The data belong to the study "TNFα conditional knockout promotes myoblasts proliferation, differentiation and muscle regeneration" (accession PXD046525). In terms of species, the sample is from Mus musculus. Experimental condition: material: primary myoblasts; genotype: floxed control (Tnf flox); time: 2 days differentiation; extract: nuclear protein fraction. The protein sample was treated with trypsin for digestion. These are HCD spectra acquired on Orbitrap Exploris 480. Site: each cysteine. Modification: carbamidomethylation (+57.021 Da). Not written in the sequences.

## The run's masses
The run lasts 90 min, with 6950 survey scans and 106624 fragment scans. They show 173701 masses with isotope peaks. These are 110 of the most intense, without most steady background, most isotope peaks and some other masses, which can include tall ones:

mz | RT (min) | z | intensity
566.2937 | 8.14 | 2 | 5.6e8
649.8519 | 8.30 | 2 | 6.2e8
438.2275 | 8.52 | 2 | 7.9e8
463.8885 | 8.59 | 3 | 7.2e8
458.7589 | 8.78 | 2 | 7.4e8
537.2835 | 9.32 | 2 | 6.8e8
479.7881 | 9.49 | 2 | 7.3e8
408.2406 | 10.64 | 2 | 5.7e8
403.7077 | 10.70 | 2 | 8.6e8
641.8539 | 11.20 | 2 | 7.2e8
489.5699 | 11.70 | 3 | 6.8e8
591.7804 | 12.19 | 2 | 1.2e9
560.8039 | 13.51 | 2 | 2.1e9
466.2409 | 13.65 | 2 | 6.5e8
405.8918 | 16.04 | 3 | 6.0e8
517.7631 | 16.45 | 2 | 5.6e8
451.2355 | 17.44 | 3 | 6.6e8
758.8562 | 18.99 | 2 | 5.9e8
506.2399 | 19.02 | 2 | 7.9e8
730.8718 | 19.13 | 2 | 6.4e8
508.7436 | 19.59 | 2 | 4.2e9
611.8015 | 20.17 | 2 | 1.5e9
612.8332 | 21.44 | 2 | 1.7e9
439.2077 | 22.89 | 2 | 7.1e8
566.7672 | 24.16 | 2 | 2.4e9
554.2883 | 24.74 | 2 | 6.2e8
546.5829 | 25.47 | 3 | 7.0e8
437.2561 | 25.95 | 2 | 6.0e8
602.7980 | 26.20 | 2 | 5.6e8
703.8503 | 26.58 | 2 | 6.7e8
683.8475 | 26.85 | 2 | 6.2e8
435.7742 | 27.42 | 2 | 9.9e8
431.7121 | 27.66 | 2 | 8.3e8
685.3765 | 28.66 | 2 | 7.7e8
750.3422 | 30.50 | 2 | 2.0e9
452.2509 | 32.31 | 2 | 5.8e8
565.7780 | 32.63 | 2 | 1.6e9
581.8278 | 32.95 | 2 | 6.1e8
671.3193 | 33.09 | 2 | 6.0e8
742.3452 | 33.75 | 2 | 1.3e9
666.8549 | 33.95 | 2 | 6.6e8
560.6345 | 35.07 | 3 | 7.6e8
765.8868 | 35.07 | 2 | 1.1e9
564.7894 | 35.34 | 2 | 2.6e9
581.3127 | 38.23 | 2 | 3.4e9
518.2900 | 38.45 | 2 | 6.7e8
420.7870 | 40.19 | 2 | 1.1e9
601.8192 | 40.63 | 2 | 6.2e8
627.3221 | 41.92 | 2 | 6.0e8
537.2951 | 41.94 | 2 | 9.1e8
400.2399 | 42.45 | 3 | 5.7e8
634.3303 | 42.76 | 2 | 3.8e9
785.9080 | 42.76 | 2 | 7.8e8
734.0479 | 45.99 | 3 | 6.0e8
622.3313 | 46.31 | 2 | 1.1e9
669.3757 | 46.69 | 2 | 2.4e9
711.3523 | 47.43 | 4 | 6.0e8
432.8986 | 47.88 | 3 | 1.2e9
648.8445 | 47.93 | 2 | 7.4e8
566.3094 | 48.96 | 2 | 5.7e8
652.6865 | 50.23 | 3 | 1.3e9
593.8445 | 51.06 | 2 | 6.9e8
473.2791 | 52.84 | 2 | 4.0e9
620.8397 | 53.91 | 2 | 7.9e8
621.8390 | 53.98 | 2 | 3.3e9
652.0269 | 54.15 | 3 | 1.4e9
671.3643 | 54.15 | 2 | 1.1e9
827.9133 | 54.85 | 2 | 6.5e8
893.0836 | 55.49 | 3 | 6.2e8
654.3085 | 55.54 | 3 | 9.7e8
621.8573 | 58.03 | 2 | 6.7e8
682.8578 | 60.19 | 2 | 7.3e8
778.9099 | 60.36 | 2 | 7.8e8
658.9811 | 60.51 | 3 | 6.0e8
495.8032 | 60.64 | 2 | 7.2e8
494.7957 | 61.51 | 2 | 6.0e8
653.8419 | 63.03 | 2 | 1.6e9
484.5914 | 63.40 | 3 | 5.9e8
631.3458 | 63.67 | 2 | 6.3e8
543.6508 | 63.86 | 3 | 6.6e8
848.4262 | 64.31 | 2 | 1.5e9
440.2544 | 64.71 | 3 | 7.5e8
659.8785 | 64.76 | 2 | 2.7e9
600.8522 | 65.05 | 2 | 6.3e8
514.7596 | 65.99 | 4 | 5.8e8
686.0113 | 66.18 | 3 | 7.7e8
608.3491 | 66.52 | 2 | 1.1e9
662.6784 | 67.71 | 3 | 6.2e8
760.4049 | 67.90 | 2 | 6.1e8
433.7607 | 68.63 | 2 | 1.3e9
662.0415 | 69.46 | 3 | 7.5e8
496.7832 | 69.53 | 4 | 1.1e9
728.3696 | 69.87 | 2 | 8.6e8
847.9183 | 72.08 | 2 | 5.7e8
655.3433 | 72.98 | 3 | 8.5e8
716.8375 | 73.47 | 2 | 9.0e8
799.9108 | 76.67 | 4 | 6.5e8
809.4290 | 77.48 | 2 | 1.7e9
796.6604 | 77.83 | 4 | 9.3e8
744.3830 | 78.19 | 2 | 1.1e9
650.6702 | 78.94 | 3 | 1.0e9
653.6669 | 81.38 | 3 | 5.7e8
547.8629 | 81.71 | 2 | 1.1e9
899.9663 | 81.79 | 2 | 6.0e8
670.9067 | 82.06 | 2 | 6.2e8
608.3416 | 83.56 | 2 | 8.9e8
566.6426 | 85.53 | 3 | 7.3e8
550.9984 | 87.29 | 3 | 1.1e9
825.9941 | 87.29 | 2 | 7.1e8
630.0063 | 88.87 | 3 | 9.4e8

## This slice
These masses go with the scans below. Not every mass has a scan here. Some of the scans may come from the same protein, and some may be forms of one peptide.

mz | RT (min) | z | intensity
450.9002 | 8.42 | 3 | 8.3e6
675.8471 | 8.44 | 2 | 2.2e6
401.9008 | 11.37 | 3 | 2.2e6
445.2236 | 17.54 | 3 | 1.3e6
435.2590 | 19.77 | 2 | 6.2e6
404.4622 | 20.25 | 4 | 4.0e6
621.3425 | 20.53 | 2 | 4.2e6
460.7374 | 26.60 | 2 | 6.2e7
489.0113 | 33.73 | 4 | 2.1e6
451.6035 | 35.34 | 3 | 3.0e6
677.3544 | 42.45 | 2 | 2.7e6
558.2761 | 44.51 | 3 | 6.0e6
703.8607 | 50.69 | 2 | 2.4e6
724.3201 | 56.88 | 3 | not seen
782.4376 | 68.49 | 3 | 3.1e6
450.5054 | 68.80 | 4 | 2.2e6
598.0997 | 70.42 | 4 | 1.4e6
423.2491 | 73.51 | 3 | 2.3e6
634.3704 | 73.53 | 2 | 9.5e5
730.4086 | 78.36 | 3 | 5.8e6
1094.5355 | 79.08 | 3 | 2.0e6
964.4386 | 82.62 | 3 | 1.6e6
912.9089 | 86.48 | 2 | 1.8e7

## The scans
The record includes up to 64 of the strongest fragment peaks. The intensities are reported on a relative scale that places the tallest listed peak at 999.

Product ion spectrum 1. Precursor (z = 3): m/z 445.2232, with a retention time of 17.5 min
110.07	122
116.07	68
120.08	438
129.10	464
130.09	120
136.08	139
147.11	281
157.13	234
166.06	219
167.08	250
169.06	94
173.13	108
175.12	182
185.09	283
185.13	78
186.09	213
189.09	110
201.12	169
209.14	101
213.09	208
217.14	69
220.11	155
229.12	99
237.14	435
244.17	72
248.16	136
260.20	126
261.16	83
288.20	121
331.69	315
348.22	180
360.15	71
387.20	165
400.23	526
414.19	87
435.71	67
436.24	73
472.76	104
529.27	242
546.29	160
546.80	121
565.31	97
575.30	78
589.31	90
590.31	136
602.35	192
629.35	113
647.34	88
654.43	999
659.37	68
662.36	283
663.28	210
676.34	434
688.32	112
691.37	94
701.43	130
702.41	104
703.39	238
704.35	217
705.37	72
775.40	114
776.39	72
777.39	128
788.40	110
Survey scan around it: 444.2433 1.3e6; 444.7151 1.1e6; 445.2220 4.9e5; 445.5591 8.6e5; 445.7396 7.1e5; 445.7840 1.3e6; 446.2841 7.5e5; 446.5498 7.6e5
Call: [Gln->pyro-Glu]-QMFRPGKEETK [0.90]
Source protein: Synaptopodin 2-like protein (Synpo2l, Q8BWB1)
Annotated peaks:
  129.10 y1-H2O
  120.08 imm. F
  147.11 y1
  546.29 y9(2+)
  248.16 y2
  130.09 y1-NH3
  788.40 y7
  472.76 y8(2+)
  691.37 y6
  116.07 y2-NH3(2+)

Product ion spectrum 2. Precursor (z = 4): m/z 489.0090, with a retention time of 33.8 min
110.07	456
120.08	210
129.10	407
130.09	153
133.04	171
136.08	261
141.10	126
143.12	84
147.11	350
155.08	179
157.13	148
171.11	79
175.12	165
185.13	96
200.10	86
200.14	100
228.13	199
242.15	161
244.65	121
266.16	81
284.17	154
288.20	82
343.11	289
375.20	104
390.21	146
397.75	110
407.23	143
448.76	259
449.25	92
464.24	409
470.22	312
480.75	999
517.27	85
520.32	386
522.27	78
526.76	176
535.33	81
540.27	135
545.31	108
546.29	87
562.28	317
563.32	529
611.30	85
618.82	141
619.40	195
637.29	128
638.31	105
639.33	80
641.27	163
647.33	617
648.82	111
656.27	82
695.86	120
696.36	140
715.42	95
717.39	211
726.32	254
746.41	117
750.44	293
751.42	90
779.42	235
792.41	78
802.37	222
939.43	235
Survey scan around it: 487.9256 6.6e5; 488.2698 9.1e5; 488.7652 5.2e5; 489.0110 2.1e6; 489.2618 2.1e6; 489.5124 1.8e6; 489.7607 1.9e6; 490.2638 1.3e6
Call: KLYTGPGLAIHCMQVHK [0.99]
Source protein: BUB3-interacting and GLEBS motif-containing protein ZNF207 (Znf207, Q9JMD0)
Annotated peaks:
  647.33 y11(2+)
  563.32 b5
  110.07 imm. H
  464.24 y12(3+)
  129.10 y1-H2O
  147.11 y1
  562.28 y9(2+)
  470.22 y7(2+)
  136.08 imm. Y
  939.43 y7
  802.37 y6
  717.39 b7
  228.13 internal-QV
  155.08 internal-GP
  526.76 y8(2+)
  133.04 imm. C(cam)
  242.15 internal-GLA
  284.17 y2
  130.09 y1-NH3
  157.13 internal-LA-CO
  407.23 b8-NH3(2+)
  618.82 y10(2+)
  696.36 y12(2+)+i
  244.65 b4-H2O(2+)
  695.86 y12(2+)
  545.31 b5-H2O
  200.14 internal-QV-CO
  185.13 internal-LA
  546.29 b5-NH3
  143.12 internal-GL-CO
  266.16 y2-H2O
  535.33 a5
  171.11 internal-GL

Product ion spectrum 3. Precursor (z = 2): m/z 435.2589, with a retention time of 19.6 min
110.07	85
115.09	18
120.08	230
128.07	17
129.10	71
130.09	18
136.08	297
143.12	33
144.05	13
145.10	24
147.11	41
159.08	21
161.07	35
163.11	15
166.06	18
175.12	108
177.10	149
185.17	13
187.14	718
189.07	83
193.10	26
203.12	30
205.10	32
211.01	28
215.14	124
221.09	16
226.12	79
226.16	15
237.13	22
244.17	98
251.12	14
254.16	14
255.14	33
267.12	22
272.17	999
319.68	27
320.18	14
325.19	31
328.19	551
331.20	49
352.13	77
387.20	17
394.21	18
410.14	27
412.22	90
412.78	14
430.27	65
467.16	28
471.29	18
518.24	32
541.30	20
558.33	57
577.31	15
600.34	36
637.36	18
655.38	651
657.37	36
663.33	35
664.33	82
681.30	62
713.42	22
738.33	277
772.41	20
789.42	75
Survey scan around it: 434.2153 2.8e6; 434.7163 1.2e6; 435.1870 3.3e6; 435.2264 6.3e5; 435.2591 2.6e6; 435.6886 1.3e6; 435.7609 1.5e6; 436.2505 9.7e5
Call: TLPQVSPK [0.99]
Source protein: Synaptopodin 2-like protein (Synpo2l, Q8BWB1)
Annotated peaks:
  187.14 a2
  655.38 y6
  328.19 y6(2+)
  215.14 b2
  244.17 y2
  412.22 internal-PQVS
  226.12 internal-PQ
  129.10 y1-H2O
  430.27 y4
  558.33 y5
  331.20 y3
  147.11 y1
  325.19 internal-PQV
  319.68 y6-NH3(2+)
  541.30 y5-NH3
  637.36 y6-H2O
  130.09 y1-NH3
  226.16 y2-H2O
Probably mixed in: MGYMDPR (2+, m/z 435.19): y1 175.12, b2 189.07, y2 272.17, b3 352.13, y3 387.20, y4 518.24, y5 681.30, y6 738.33

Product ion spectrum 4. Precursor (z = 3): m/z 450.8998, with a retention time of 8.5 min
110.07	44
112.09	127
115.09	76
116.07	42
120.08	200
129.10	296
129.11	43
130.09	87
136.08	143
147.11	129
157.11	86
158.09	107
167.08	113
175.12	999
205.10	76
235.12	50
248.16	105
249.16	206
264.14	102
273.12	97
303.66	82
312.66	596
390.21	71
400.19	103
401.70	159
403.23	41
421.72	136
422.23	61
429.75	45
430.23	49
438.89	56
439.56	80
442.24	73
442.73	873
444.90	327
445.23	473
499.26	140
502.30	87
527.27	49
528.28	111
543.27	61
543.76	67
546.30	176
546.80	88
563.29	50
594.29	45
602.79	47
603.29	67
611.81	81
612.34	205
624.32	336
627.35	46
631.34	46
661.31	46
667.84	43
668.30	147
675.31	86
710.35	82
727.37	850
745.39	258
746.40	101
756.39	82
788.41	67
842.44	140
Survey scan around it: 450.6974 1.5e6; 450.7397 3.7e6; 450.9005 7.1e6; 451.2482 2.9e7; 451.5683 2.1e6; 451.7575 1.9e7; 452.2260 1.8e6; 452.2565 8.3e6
Against scan 1, the neutral mass is about 17.03 Da heavier. Shared peaks include that scan's y1, y2 and y7.
Call: QMFRPGKEETK [0.95]
Source protein: Synaptopodin 2-like protein (Synpo2l, Q8BWB1)
Annotated peaks:
  445.23 p-NH3(3+)
  444.90 p-H2O(3+)
  129.10 y1-H2O
  120.08 imm. F
  546.30 y9(2+)
  147.11 y1
  112.09 imm. R-NH3
  248.16 y2
  130.09 y1-NH3
  611.81 y10(2+)
  788.41 y7
  603.29 y10-NH3(2+)
  543.76 b9-NH3(2+)
  543.27 b9-H2O(2+)
  602.79 b10(2+)
  594.29 b10-NH3(2+)
  129.11 imm. R
  116.07 y2-NH3(2+)

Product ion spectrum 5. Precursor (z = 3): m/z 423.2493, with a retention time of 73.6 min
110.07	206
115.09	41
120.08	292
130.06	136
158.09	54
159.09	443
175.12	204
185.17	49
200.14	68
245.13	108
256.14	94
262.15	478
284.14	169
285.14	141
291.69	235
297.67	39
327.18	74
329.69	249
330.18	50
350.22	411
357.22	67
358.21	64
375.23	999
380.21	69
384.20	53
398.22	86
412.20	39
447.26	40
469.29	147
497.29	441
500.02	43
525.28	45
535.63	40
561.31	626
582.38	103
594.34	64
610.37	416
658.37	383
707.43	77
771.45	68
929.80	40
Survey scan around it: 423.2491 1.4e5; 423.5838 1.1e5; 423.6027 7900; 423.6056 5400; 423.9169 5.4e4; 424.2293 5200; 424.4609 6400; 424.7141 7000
Call: IVHFLPWISR [0.99]
Source protein: Granzyme E (Gzme, P08884)
Annotated peaks:
  375.23 y3
  561.31 y4
  262.15 y2
  159.09 imm. W
  497.29 b4
  610.37 b5
  350.22 b3
  658.37 y5
  120.08 imm. F
  329.69 y5(2+)
  110.07 imm. H
  175.12 y1
  284.14 internal-PW
  469.29 a4
  285.14 internal-HF
  245.13 y2-NH3
  582.38 a5
  256.14 internal-PW-CO
  398.22 internal-HFL
  707.43 b6
  771.45 y6
  357.22 y3-H2O
  358.21 y3-NH3
  158.09 y1-NH3
  384.20 internal-VHF
  185.17 a2

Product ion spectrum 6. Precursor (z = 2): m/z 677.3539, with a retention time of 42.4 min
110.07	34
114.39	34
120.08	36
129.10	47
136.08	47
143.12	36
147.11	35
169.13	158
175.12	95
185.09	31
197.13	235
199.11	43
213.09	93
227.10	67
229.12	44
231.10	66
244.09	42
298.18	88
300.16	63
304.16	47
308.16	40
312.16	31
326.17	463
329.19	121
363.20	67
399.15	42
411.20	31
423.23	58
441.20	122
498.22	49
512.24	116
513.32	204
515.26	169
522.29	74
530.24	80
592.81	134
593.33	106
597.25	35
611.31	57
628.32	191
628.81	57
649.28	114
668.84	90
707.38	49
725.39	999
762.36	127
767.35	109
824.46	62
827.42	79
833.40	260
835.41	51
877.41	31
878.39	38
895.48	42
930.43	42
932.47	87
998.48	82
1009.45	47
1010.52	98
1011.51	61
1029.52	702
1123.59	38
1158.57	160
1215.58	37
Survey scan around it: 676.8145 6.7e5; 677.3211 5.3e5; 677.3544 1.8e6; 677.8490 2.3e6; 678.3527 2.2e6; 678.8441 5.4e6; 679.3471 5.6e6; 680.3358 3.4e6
Call: ETIDAVPN[Deamidated]AIPGR [0.99]
Source protein: BUB3-interacting and GLEBS motif-containing protein ZNF207 (Znf207, Q9JMD0)
Annotated peaks:
  725.39 y7
  326.17 b3-H2O
  197.13 internal-VP
  513.32 y5
  169.13 internal-VP-CO
  441.20 b4-H2O
  329.19 y3
  512.24 b5-H2O
  1010.52 y10
  175.12 y1
  213.09 b2-H2O
  668.84 p-NH3(2+)
  530.24 b5
  363.20 y7(2+)
  231.10 b2
  300.16 internal-IDA
  824.46 y8
  611.31 b6-H2O
  229.12 internal-ID
  1123.59 y11
  312.16 y3-NH3

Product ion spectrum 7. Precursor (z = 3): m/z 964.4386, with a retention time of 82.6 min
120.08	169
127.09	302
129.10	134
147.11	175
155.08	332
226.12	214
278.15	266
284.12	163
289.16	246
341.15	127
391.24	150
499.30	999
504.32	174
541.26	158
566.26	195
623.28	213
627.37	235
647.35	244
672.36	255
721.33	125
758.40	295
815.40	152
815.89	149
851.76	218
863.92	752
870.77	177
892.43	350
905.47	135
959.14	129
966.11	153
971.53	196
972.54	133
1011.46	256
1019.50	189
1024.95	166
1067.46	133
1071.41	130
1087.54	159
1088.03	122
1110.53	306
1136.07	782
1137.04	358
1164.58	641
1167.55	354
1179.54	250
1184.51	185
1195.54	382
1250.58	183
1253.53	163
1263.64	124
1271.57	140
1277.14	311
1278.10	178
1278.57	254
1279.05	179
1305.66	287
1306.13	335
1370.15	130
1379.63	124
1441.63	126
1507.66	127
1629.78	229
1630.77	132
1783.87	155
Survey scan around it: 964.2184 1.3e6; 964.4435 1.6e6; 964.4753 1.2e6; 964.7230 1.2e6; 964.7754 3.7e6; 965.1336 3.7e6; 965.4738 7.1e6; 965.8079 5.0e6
Call: AGGAESGPEEDALSLGAEACNFMQPLGGR [0.90]
Source protein: Synaptopodin 2-like protein (Synpo2l, Q8BWB1)
Annotated peaks:
  499.30 y5
  758.40 y7
  1179.54 y10
  289.16 y3
  627.37 y6
  1019.50 y9
  1184.51 b13
  1250.58 y11
  120.08 imm. F
  1253.53 b14-H2O
  905.47 y8
  1071.41 b12
  1507.66 y14
  1441.63 b16
  1379.63 y12
Probably mixed in: GPEGPQGPPGHVGPPGPDECEILDIIMK (3+, m/z 965.14): y1 147.11, b2 155.08, y2 278.15, b3 284.12, b4 341.15, y3 391.24, y4 504.32, b6 566.26, b7 623.28, b11 1011.46, b12 1110.53, b13 1167.55, y14 1629.78, b18 1630.77, y16 1783.87

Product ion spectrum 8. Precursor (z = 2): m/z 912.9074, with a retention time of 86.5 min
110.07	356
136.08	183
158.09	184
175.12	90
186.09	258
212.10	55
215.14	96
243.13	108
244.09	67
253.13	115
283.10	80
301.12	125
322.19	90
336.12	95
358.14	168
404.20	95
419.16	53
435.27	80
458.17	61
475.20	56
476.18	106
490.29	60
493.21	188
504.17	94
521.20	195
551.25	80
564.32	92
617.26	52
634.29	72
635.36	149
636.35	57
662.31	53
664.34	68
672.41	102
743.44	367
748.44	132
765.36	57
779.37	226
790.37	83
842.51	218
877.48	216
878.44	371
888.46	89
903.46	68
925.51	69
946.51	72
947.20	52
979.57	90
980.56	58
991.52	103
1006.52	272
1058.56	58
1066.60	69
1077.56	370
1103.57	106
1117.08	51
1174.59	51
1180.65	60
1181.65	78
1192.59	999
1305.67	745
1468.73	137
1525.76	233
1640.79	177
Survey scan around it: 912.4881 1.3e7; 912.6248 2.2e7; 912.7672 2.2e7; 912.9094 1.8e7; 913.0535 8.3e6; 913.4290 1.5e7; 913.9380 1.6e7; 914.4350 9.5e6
Call: not identified

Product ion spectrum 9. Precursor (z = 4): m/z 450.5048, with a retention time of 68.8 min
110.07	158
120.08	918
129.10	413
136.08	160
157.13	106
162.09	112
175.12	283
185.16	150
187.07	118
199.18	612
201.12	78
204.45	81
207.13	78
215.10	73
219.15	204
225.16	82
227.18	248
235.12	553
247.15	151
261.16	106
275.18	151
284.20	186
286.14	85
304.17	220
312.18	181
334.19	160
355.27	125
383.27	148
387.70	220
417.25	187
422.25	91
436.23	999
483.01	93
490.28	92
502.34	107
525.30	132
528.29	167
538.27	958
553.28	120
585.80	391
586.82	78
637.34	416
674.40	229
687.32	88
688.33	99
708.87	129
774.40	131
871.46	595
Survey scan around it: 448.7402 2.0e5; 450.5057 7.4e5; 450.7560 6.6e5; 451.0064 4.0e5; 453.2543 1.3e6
Call: IIGVFVDALPHVPEHR [0.99]
Source protein: HEAT repeat-containing protein 1 (Heatr1, G3X9B1)
Annotated peaks:
  436.23 y7(2+)
  538.27 y4
  120.08 imm. F
  199.18 a2
  871.46 y7
  235.12 internal-PH
  637.34 y5
  585.80 y10(2+)
  175.12 y1
  227.18 b2
  387.70 y6(2+)
  304.17 internal-GVF
  219.15 internal-VF-CO
  417.25 internal-IGVF
  284.20 b3
  312.18 y2
  528.29 y9(2+)
  334.19 internal-PHV
  110.07 imm. H
  247.15 internal-VF
  383.27 b4
  774.40 y6
  708.87 y12(2+)
  355.27 a4
  187.07 internal-DA
  286.14 internal-VDA
  207.13 internal-PH-CO
  215.10 internal-VD

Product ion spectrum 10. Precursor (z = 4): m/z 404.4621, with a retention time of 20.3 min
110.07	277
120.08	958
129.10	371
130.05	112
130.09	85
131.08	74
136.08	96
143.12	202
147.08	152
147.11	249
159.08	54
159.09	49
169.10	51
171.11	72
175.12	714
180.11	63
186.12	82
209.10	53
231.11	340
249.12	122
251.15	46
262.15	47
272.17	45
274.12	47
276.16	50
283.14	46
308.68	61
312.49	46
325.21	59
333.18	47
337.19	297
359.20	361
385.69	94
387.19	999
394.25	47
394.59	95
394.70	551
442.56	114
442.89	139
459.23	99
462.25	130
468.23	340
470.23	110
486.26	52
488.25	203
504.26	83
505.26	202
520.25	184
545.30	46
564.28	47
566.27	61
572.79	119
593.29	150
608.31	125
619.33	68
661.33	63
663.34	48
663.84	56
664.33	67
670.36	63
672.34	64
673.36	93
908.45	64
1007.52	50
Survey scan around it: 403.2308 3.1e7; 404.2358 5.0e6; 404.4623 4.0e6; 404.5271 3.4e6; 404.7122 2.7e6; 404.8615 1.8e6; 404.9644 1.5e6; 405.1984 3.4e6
Call: TGLQAHVWRPGAGHQ [0.99]
Source protein: Synaptopodin 2-like protein (Synpo2l, Q8BWB1)
Annotated peaks:
  110.07 imm. H
  505.26 y14(3+)
  147.08 y1
  608.31 b6
  572.79 y10(2+)
  130.05 y1-NH3
  504.26 y9(2+)
  131.08 a2
  672.34 y12(2+)
  908.45 y8
  566.27 y6
  159.08 b2
  486.26 y13(3+)
  1007.52 y9
  159.09 imm. W
  564.28 y10-NH3(2+)

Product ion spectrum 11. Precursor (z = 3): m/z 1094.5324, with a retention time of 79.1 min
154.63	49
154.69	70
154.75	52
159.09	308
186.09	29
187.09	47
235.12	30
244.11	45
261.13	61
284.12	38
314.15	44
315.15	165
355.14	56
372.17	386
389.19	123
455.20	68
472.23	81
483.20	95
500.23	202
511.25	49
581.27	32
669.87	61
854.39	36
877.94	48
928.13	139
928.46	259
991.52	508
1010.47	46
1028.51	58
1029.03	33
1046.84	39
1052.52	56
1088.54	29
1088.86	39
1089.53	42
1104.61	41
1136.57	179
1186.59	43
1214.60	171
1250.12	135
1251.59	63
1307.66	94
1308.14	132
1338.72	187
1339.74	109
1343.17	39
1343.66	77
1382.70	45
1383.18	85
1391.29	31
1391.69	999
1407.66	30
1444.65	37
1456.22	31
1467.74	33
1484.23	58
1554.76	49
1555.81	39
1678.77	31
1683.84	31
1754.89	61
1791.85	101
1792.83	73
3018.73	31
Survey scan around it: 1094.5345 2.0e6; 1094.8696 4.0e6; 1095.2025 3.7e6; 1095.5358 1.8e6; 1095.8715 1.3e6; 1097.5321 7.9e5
Call: GAWGQPADAGVSETTVAESEPHIPSLLSMSTR [0.98]
Source protein: Constitutive coactivator of PPAR-gamma-like protein 2 (Fam120c, Q8C3F2)
Annotated peaks:
  1391.69 y27(2+)
  991.52 y9
  372.17 b4
  159.09 imm. W
  500.23 b5
  1338.72 y12
  1136.57 y21(2+)
  1214.60 y23(2+)
  315.15 b3
  1250.12 y24(2+)
  483.20 b5-NH3
  1383.18 y27-NH3(2+)
  472.23 a5
  1343.66 y26(2+)+i
  669.87 y12(2+)
  1754.89 y16
  1484.23 y29(2+)
  511.25 internal-PADAGV
  877.94 y16(2+)
  1010.47 b11
  244.11 internal-WG
  1104.61 y10
  1343.17 y26(2+)
  1088.86 p-NH3(3+)
  284.12 internal-PAD
  854.39 b9
  581.27 y5
  1683.84 y15
  235.12 internal-PH
  1088.54 p-H2O(3+)
  186.09 internal-GQ

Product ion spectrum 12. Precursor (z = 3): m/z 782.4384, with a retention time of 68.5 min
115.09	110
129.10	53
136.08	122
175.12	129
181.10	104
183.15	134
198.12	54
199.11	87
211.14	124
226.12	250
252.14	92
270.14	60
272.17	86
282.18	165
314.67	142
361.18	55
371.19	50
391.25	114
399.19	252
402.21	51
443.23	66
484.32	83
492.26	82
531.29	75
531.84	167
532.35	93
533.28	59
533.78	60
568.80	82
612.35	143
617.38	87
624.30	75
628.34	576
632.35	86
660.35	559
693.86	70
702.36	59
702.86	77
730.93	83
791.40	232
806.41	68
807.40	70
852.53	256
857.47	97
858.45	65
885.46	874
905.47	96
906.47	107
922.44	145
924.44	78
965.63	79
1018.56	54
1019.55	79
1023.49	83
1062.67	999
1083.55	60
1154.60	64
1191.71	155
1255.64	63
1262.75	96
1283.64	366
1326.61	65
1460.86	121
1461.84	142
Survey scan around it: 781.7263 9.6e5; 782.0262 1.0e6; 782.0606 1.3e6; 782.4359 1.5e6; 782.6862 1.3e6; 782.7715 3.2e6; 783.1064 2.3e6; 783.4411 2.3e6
Call: RFSTPAPQPTAEPLAPTVLVPR [0.99]
Source protein: Synaptopodin 2-like protein (Synpo2l, Q8BWB1)
Annotated peaks:
  1062.67 y10
  885.46 b8
  660.35 b6
  1283.64 b12
  852.53 y8
  399.19 internal-PTAE
  226.12 internal-PQ
  531.84 y10(2+)
  282.18 internal-PLA
  1191.71 y11
  183.15 internal-PL-CO
  175.12 y1
  211.14 internal-PL
  1460.86 y14
  391.25 y7(2+)
  181.10 internal-TP-H2O
  857.47 a8
  1262.75 y12
  252.14 internal-TPA-H2O
  199.11 internal-TP
  632.35 a6
  272.17 y2
  484.32 y4
  730.93 y14(2+)
  568.80 b11-H2O(2+)
  492.26 b4
  965.63 y9
  624.30 internal-PQPTAE
  443.23 b8(2+)
  1154.60 b11
  1255.64 a12
  270.14 internal-TPA
  533.78 b10-H2O(2+)+i
  1083.55 b10
  533.28 b10-H2O(2+)
  198.12 internal-PQ-CO

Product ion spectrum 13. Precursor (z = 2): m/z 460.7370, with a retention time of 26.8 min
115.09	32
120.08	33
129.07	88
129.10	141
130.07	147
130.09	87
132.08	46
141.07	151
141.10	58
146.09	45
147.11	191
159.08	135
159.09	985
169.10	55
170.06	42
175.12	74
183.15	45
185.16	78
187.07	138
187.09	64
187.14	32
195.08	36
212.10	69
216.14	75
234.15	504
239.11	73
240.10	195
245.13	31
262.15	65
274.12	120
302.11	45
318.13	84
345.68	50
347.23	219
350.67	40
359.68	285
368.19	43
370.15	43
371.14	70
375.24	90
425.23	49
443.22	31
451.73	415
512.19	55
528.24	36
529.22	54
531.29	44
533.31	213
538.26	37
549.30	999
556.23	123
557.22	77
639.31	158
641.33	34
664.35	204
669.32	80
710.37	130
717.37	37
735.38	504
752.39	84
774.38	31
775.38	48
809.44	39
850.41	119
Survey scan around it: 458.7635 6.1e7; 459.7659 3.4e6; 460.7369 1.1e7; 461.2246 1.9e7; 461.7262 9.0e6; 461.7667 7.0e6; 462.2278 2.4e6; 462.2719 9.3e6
Call: QGSSDVISK [0.80]; or another sequence or form [0.20]
Source protein: Constitutive coactivator of PPAR-gamma-like protein 2 (Fam120c, Q8C3F2), if the peptide is right
Annotated peaks:
  234.15 y2
  451.73 p-H2O(2+)
  347.23 y3
  147.11 y1
  129.10 y1-H2O
  556.23 b6-H2O
  130.09 y1-NH3
  669.32 b7-H2O
  557.22 b6-NH3
  216.14 y2-H2O
  775.38 y8-NH3
  717.37 y7-H2O
  245.13 a3

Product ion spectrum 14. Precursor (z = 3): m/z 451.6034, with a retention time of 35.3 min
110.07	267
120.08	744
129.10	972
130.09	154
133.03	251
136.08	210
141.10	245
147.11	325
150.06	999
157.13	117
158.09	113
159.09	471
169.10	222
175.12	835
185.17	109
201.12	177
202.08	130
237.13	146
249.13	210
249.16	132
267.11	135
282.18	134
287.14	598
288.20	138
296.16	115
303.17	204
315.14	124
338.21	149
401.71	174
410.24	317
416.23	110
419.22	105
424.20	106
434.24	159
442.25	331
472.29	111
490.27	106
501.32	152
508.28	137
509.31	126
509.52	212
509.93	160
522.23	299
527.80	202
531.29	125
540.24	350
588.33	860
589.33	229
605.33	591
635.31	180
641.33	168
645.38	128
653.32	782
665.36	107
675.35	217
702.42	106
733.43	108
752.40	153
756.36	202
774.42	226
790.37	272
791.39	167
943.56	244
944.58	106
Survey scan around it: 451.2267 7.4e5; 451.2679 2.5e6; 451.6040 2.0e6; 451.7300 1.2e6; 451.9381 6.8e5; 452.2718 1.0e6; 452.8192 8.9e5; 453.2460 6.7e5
Call: PAIQPLKPPTYK [0.99]
Source protein: Small ribosomal subunit protein mS22 (Mrps22, Q9CXW2)
Annotated peaks:
  129.10 y1-H2O
  605.33 y5
  147.11 y1
  410.24 b4
  141.10 a2
  943.56 y8
  169.10 b2
  136.08 imm. Y
  303.17 y5(2+)
  527.80 y9-NH3(2+)
  130.09 y1-NH3
  508.28 y4
  282.18 b3
  472.29 y8(2+)
  733.43 y6
  490.27 b5-NH3

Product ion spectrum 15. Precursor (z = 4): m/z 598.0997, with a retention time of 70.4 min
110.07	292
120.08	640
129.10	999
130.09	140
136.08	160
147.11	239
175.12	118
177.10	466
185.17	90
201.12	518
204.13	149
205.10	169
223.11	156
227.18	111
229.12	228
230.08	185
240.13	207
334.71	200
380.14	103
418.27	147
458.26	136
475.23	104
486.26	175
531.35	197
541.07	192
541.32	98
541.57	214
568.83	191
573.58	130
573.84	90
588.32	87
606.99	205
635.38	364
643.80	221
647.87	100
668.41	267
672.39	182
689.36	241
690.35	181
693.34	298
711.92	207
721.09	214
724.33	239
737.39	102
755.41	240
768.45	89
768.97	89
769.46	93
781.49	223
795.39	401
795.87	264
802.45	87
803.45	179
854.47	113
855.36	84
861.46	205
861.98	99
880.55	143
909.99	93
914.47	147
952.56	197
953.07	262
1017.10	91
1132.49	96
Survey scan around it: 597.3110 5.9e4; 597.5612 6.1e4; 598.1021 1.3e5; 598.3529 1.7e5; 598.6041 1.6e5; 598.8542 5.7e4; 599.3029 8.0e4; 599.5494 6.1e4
Call: VEKEPTAVLKDEAVVLHLTLGK [0.99]
Source protein: HEAT repeat-containing protein 1 (Heatr1, G3X9B1)
Annotated peaks:
  129.10 y1-H2O
  201.12 a2
  635.38 y18(3+)
  110.07 imm. H
  668.41 y6
  953.07 y18(2+)+i
  147.11 y1
  229.12 b2
  781.49 y7
  721.09 y20(3+)
  541.57 y20(4+)+2i
  711.92 y13(2+)
  334.71 y6(2+)
  531.35 y5
  952.56 y18(2+)
  541.07 y20(4+)
  486.26 b4
  204.13 y2
  418.27 y4
  880.55 y8
  130.09 y1-NH3
  458.26 a4
  854.47 b8
  737.39 b7-H2O
  647.87 y12(2+)
  541.32 y20(4+)+i
  1017.10 y19(2+)

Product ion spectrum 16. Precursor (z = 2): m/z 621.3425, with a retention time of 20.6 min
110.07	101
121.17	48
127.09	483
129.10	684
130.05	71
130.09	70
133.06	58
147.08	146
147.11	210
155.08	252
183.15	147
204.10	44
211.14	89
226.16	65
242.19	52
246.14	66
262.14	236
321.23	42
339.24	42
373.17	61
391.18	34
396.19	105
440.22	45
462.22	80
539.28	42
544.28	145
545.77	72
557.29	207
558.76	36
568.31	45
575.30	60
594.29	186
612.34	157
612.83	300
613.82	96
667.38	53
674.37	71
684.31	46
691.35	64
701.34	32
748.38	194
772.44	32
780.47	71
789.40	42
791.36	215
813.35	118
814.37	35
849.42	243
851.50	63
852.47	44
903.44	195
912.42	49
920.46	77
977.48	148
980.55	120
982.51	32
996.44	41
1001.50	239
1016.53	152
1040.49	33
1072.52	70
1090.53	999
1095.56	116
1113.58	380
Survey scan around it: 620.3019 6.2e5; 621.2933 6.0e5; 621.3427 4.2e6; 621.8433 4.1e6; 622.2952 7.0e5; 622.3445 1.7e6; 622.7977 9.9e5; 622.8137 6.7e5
Call: KPINDVLAEDK [0.99]
Source protein: Small ribosomal subunit protein mS22 (Mrps22, Q9CXW2)
Annotated peaks:
  129.10 y1-H2O
  1113.58 y10
  612.83 p-NH3(2+)
  262.14 y2
  147.11 y1
  557.29 y10(2+)
  903.44 y8
  612.34 p-H2O(2+)
  1016.53 y9
  980.55 b9
  1095.56 b10
  462.22 y4
  780.47 b7
  674.37 y6
  130.09 y1-NH3
  226.16 b2
  851.50 b8
  373.17 y3-H2O
  575.30 y5
  667.38 b6
  440.22 internal-PIND
  568.31 b5
  539.28 b10-H2O(2+)
  321.23 b3-H2O
  339.24 b3
  789.40 y7
  391.18 y3

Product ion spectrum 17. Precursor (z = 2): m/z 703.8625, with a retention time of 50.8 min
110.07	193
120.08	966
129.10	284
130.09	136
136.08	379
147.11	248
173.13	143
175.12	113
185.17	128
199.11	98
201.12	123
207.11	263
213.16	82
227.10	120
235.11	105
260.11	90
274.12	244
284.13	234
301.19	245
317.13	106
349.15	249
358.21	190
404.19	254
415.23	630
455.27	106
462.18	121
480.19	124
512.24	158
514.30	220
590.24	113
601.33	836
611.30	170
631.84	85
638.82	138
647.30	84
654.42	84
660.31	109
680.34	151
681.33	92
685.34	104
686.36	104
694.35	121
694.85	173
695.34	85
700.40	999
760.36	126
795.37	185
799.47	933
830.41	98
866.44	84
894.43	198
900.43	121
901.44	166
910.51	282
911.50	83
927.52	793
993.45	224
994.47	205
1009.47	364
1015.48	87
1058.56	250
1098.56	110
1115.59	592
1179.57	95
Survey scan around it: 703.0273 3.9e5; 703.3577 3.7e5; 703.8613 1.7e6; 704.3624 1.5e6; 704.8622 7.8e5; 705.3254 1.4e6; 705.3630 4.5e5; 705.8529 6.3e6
Call: GSFGMQVVSVGGPGK [0.99]
Source protein: Constitutive coactivator of PPAR-gamma-like protein 2 (Fam120c, Q8C3F2)
Annotated peaks:
  700.40 y8
  120.08 imm. F
  799.47 y9
  601.33 y7
  927.52 y10
  415.23 y5
  1115.59 y12
  129.10 y1-H2O
  207.11 internal-SF-CO
  1058.56 y11
  349.15 b4
  147.11 y1
  301.19 y3
  274.12 b3-H2O
  514.30 y6
  358.21 y4
  694.85 p-H2O(2+)
  130.09 y1-NH3
  480.19 b5
  462.18 b5-H2O
  590.24 b6-H2O
  1098.56 y12-NH3
  455.27 y10-H2O(2+)
  317.13 internal-GMQ
  235.11 internal-SF
  260.11 internal-MQ
  631.84 y13(2+)
  695.34 p-NH3(2+)

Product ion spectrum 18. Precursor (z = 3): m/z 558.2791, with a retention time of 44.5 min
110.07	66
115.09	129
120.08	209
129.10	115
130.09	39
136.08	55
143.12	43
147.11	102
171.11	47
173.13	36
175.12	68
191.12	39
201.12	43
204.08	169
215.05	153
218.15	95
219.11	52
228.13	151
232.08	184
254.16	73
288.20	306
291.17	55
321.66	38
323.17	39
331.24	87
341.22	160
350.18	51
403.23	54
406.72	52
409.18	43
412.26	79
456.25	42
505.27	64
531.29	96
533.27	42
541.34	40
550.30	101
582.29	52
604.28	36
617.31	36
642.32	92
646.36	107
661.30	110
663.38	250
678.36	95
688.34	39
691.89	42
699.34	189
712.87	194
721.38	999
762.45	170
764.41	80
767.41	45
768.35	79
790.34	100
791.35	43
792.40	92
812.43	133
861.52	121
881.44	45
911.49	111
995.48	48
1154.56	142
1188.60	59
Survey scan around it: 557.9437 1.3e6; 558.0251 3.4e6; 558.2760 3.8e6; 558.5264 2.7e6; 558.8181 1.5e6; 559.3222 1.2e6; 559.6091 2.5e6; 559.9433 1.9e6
Call: ACPRPEGLNFQDLR [0.99]
Source protein: Replication protein A 32 kDa subunit (Rpa2, Q62193)
Annotated peaks:
  721.38 y12(2+)
  288.20 y2
  120.08 imm. F
  712.87 y12-NH3(2+)
  232.08 b2
  204.08 a2
  228.13 internal-LN
  531.29 y4
  678.36 y5
  792.40 y6
  768.35 b7
  254.16 internal-PR
  175.12 y1
  1188.60 y10
  403.23 y3
  582.29 b5
  995.48 b9
  171.11 internal-GL
  881.44 b8
  143.12 internal-GL-CO

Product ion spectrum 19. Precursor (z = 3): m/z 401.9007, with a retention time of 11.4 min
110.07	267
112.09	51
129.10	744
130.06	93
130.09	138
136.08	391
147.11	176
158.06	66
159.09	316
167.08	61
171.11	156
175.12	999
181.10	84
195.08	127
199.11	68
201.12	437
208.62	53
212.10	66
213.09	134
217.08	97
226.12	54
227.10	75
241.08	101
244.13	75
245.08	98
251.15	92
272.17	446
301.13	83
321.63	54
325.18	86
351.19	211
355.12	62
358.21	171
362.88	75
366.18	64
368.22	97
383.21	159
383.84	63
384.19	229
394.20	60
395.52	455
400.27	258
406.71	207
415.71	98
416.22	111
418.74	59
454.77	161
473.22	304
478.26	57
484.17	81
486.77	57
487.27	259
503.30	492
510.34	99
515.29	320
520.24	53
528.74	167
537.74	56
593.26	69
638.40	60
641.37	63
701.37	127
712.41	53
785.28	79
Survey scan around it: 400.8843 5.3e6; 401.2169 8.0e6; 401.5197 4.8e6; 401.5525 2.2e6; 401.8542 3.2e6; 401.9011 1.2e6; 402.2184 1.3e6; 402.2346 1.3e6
Call: TPPPVAPKPGSR [0.99]
Source protein: Synaptopodin 2-like protein (Synpo2l, Q8BWB1)
Annotated peaks:
  175.12 y1
  503.30 y10(2+)
  515.29 b11(2+)
  454.77 y9(2+)
  171.11 a2
  416.22 y4
  368.22 y11(3+)
  181.10 b2-H2O
  199.11 b2
  641.37 y6
  712.41 y7
  208.62 y4(2+)
  112.09 imm. R-NH3

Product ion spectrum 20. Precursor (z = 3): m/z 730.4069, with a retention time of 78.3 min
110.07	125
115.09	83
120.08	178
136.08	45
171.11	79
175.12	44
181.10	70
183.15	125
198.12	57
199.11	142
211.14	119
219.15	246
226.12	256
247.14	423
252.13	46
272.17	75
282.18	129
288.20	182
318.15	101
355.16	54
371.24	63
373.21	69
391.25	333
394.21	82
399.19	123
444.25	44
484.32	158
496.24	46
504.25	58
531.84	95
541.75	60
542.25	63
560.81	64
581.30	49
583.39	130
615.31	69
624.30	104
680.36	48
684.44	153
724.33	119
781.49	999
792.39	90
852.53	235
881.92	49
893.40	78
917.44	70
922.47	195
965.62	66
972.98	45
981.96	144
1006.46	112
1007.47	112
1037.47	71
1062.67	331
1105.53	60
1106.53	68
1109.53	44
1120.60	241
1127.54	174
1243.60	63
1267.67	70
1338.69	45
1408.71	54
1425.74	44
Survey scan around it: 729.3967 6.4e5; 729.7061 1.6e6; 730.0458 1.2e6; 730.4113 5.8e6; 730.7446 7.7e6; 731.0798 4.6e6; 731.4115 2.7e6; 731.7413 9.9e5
Against scan 12, the neutral mass is about 156.09 Da lighter. Shared peaks include that scan's y1, y2, y4, y7(2+), y8, y9, y10 and y10(2+). Shifted by that mass: scan 12's b6 to 504.25 (b5 here), b12 to 1127.54 (b11 here).
Call: FSTPAPQPTAEPLAPTVLVPR [0.99]
Source protein: Synaptopodin 2-like protein (Synpo2l, Q8BWB1)
Annotated peaks:
  781.49 y7
  391.25 y7(2+)
  1062.67 y10
  226.12 internal-PQ
  852.53 y8
  120.08 imm. F
  1127.54 b11
  484.32 y4
  684.44 y6
  199.11 internal-TP
  583.39 y5
  282.18 internal-PLA
  183.15 internal-PL-CO
  399.19 internal-PTAE
  211.14 internal-PL
  624.30 internal-PQPTAE
  318.15 b3-H2O
  531.84 y10(2+)
  394.21 internal-PAPQ
  171.11 internal-TP-CO
  272.17 y2
  181.10 internal-TP-H2O
  965.62 y9
  371.24 y3
  504.25 b5
  198.12 internal-PQ-CO
  1408.71 b14
  496.24 internal-PTAEP
  175.12 y1
  1109.53 b11-H2O
Probably mixed in: VFVPTGYSAFPSEILHAPEK (3+, m/z 730.38): b2 247.14, y3 373.21, y4 444.25, y5 581.30, b9 922.47, y10 1120.60, y11 1267.67, y13 1425.74

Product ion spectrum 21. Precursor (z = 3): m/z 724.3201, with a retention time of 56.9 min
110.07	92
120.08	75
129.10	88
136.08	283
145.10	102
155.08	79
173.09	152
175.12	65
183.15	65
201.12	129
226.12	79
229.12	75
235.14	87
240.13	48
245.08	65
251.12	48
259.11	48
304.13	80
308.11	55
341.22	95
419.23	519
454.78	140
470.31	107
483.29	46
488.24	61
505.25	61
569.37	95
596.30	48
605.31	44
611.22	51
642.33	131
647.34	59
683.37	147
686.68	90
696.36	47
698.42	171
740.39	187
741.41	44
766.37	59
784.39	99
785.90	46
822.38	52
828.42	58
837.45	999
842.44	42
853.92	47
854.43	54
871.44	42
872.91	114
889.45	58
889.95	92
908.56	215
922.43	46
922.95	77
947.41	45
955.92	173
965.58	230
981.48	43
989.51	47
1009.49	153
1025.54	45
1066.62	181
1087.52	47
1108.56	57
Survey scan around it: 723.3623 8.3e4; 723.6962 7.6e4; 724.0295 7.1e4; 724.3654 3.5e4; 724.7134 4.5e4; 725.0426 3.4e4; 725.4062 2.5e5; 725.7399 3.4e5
Call: TAMFCFDEGSSTPGPTSGPPK [0.90]
Source protein: Synaptopodin 2-like protein (Synpo2l, Q8BWB1)
Annotated peaks:
  837.45 y9
  419.23 y9(2+)
  740.39 y8
  173.09 b2
  683.37 y7
  145.10 a2
  341.22 y3
  129.10 y1-H2O
  304.13 b3
  155.08 b2-H2O
  120.08 imm. F
  1025.54 y11

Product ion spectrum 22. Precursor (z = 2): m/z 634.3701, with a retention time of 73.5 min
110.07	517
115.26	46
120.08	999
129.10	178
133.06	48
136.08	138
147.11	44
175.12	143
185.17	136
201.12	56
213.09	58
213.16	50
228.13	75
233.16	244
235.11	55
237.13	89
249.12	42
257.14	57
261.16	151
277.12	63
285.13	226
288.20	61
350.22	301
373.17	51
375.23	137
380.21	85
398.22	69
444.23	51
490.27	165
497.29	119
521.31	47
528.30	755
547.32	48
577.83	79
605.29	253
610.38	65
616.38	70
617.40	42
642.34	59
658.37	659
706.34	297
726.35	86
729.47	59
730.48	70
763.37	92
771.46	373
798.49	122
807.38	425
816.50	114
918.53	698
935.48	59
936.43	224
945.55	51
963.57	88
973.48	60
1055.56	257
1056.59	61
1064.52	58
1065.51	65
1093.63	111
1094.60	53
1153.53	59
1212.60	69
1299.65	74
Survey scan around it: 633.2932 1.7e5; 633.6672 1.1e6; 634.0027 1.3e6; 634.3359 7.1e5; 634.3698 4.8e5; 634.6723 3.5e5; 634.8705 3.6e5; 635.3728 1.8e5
The same neutral mass as scan 5, at another charge and at about the same time. The peaks in common include scan 5's b3, b4, b5, y1, y3, y5 and y6.
Call: IVHFLPWISR [0.99]
Source protein: Granzyme E (Gzme, P08884)
Annotated peaks:
  120.08 imm. F
  528.30 y8(2+)
  918.53 y7
  658.37 y5
  110.07 imm. H
  771.46 y6
  350.22 b3
  1055.56 y8
  233.16 internal-FL-CO
  285.13 internal-HF
  261.16 internal-FL
  175.12 y1
  375.23 y3
  185.17 a2
  497.29 b4
  1093.63 b9
  237.13 internal-VH
  577.83 y9(2+)
  398.22 internal-HFL
  610.38 b5
  257.14 internal-HF-CO
  201.12 internal-IS
  213.16 b2
  547.32 b9(2+)
Probably mixed in: KLFIGGLSFETTDDSLR (3+, m/z 633.67): y2 288.20, y4 490.27, y5 605.29, y6 706.34, b7 729.47, b8 816.50, y8 936.43, b9 963.57

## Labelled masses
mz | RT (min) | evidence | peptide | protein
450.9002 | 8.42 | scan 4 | QMFRPGKEETK | Synpo2l
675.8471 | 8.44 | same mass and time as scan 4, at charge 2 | QMFRPGKEETK | Synpo2l
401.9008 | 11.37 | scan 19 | TPPPVAPKPGSR | Synpo2l
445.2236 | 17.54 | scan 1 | [Gln->pyro-Glu]-QMFRPGKEETK | Synpo2l
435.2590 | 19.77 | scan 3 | TLPQVSPK | Synpo2l
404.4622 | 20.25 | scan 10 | TGLQAHVWRPGAGHQ | Synpo2l
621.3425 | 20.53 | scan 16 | KPINDVLAEDK | Mrps22
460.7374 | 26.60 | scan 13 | QGSSDVISK (uncertain) | Fam120c, if the peptide is right
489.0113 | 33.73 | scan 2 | KLYTGPGLAIHCMQVHK | Znf207
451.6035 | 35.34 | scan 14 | PAIQPLKPPTYK | Mrps22
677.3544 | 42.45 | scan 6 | ETIDAVPN[Deamidated]AIPGR | Znf207
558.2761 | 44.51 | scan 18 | ACPRPEGLNFQDLR | Rpa2
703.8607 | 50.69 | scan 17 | GSFGMQVVSVGGPGK | Fam120c
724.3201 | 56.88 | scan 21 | TAMFCFDEGSSTPGPTSGPPK | Synpo2l
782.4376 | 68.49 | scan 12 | RFSTPAPQPTAEPLAPTVLVPR | Synpo2l
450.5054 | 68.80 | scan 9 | IIGVFVDALPHVPEHR | Heatr1
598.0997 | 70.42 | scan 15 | VEKEPTAVLKDEAVVLHLTLGK | Heatr1
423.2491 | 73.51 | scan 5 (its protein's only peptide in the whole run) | IVHFLPWISR | Gzme (rests on one peptide)
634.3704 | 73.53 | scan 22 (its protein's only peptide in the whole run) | IVHFLPWISR | Gzme (rests on one peptide)
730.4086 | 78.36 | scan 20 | FSTPAPQPTAEPLAPTVLVPR | Synpo2l
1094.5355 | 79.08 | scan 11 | GAWGQPADAGVSETTVAESEPHIPSLLSMSTR | Fam120c
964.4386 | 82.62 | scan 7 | AGGAESGPEEDALSLGAEACNFMQPLGGR | Synpo2l
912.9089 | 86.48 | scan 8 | unassigned | -

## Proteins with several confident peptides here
- Scans 1, 3, 4, 7, 10, 12, 19, 20 and 21: 8 peptides of Synaptopodin 2-like protein (Synpo2l, Q8BWB1). These scans cover residues 632-642, 662-690, 694-701, 718-729, 859-879, 888-909 and 961-975 of its 975 residues.
- Scans 2 and 6: 2 peptides of BUB3-interacting and GLEBS motif-containing protein ZNF207 (Znf207, Q9JMD0). These scans cover residues 43-72 of its 495 residues.
- Scans 9 and 15: 2 peptides of HEAT repeat-containing protein 1 (Heatr1, G3X9B1). These scans cover residues 1045-1066 and 1379-1394 of its 2143 residues.
- Scans 11 and 17: 2 peptides of Constitutive coactivator of PPAR-gamma-like protein 2 (Fam120c, Q8C3F2). These scans cover residues 554-585 and 973-987 of its 1091 residues. Scan 13 may belong here too.
- Scans 14 and 16: 2 peptides of Small ribosomal subunit protein mS22 (Mrps22, Q9CXW2). These scans cover residues 92-103 and 135-145 of its 359 residues.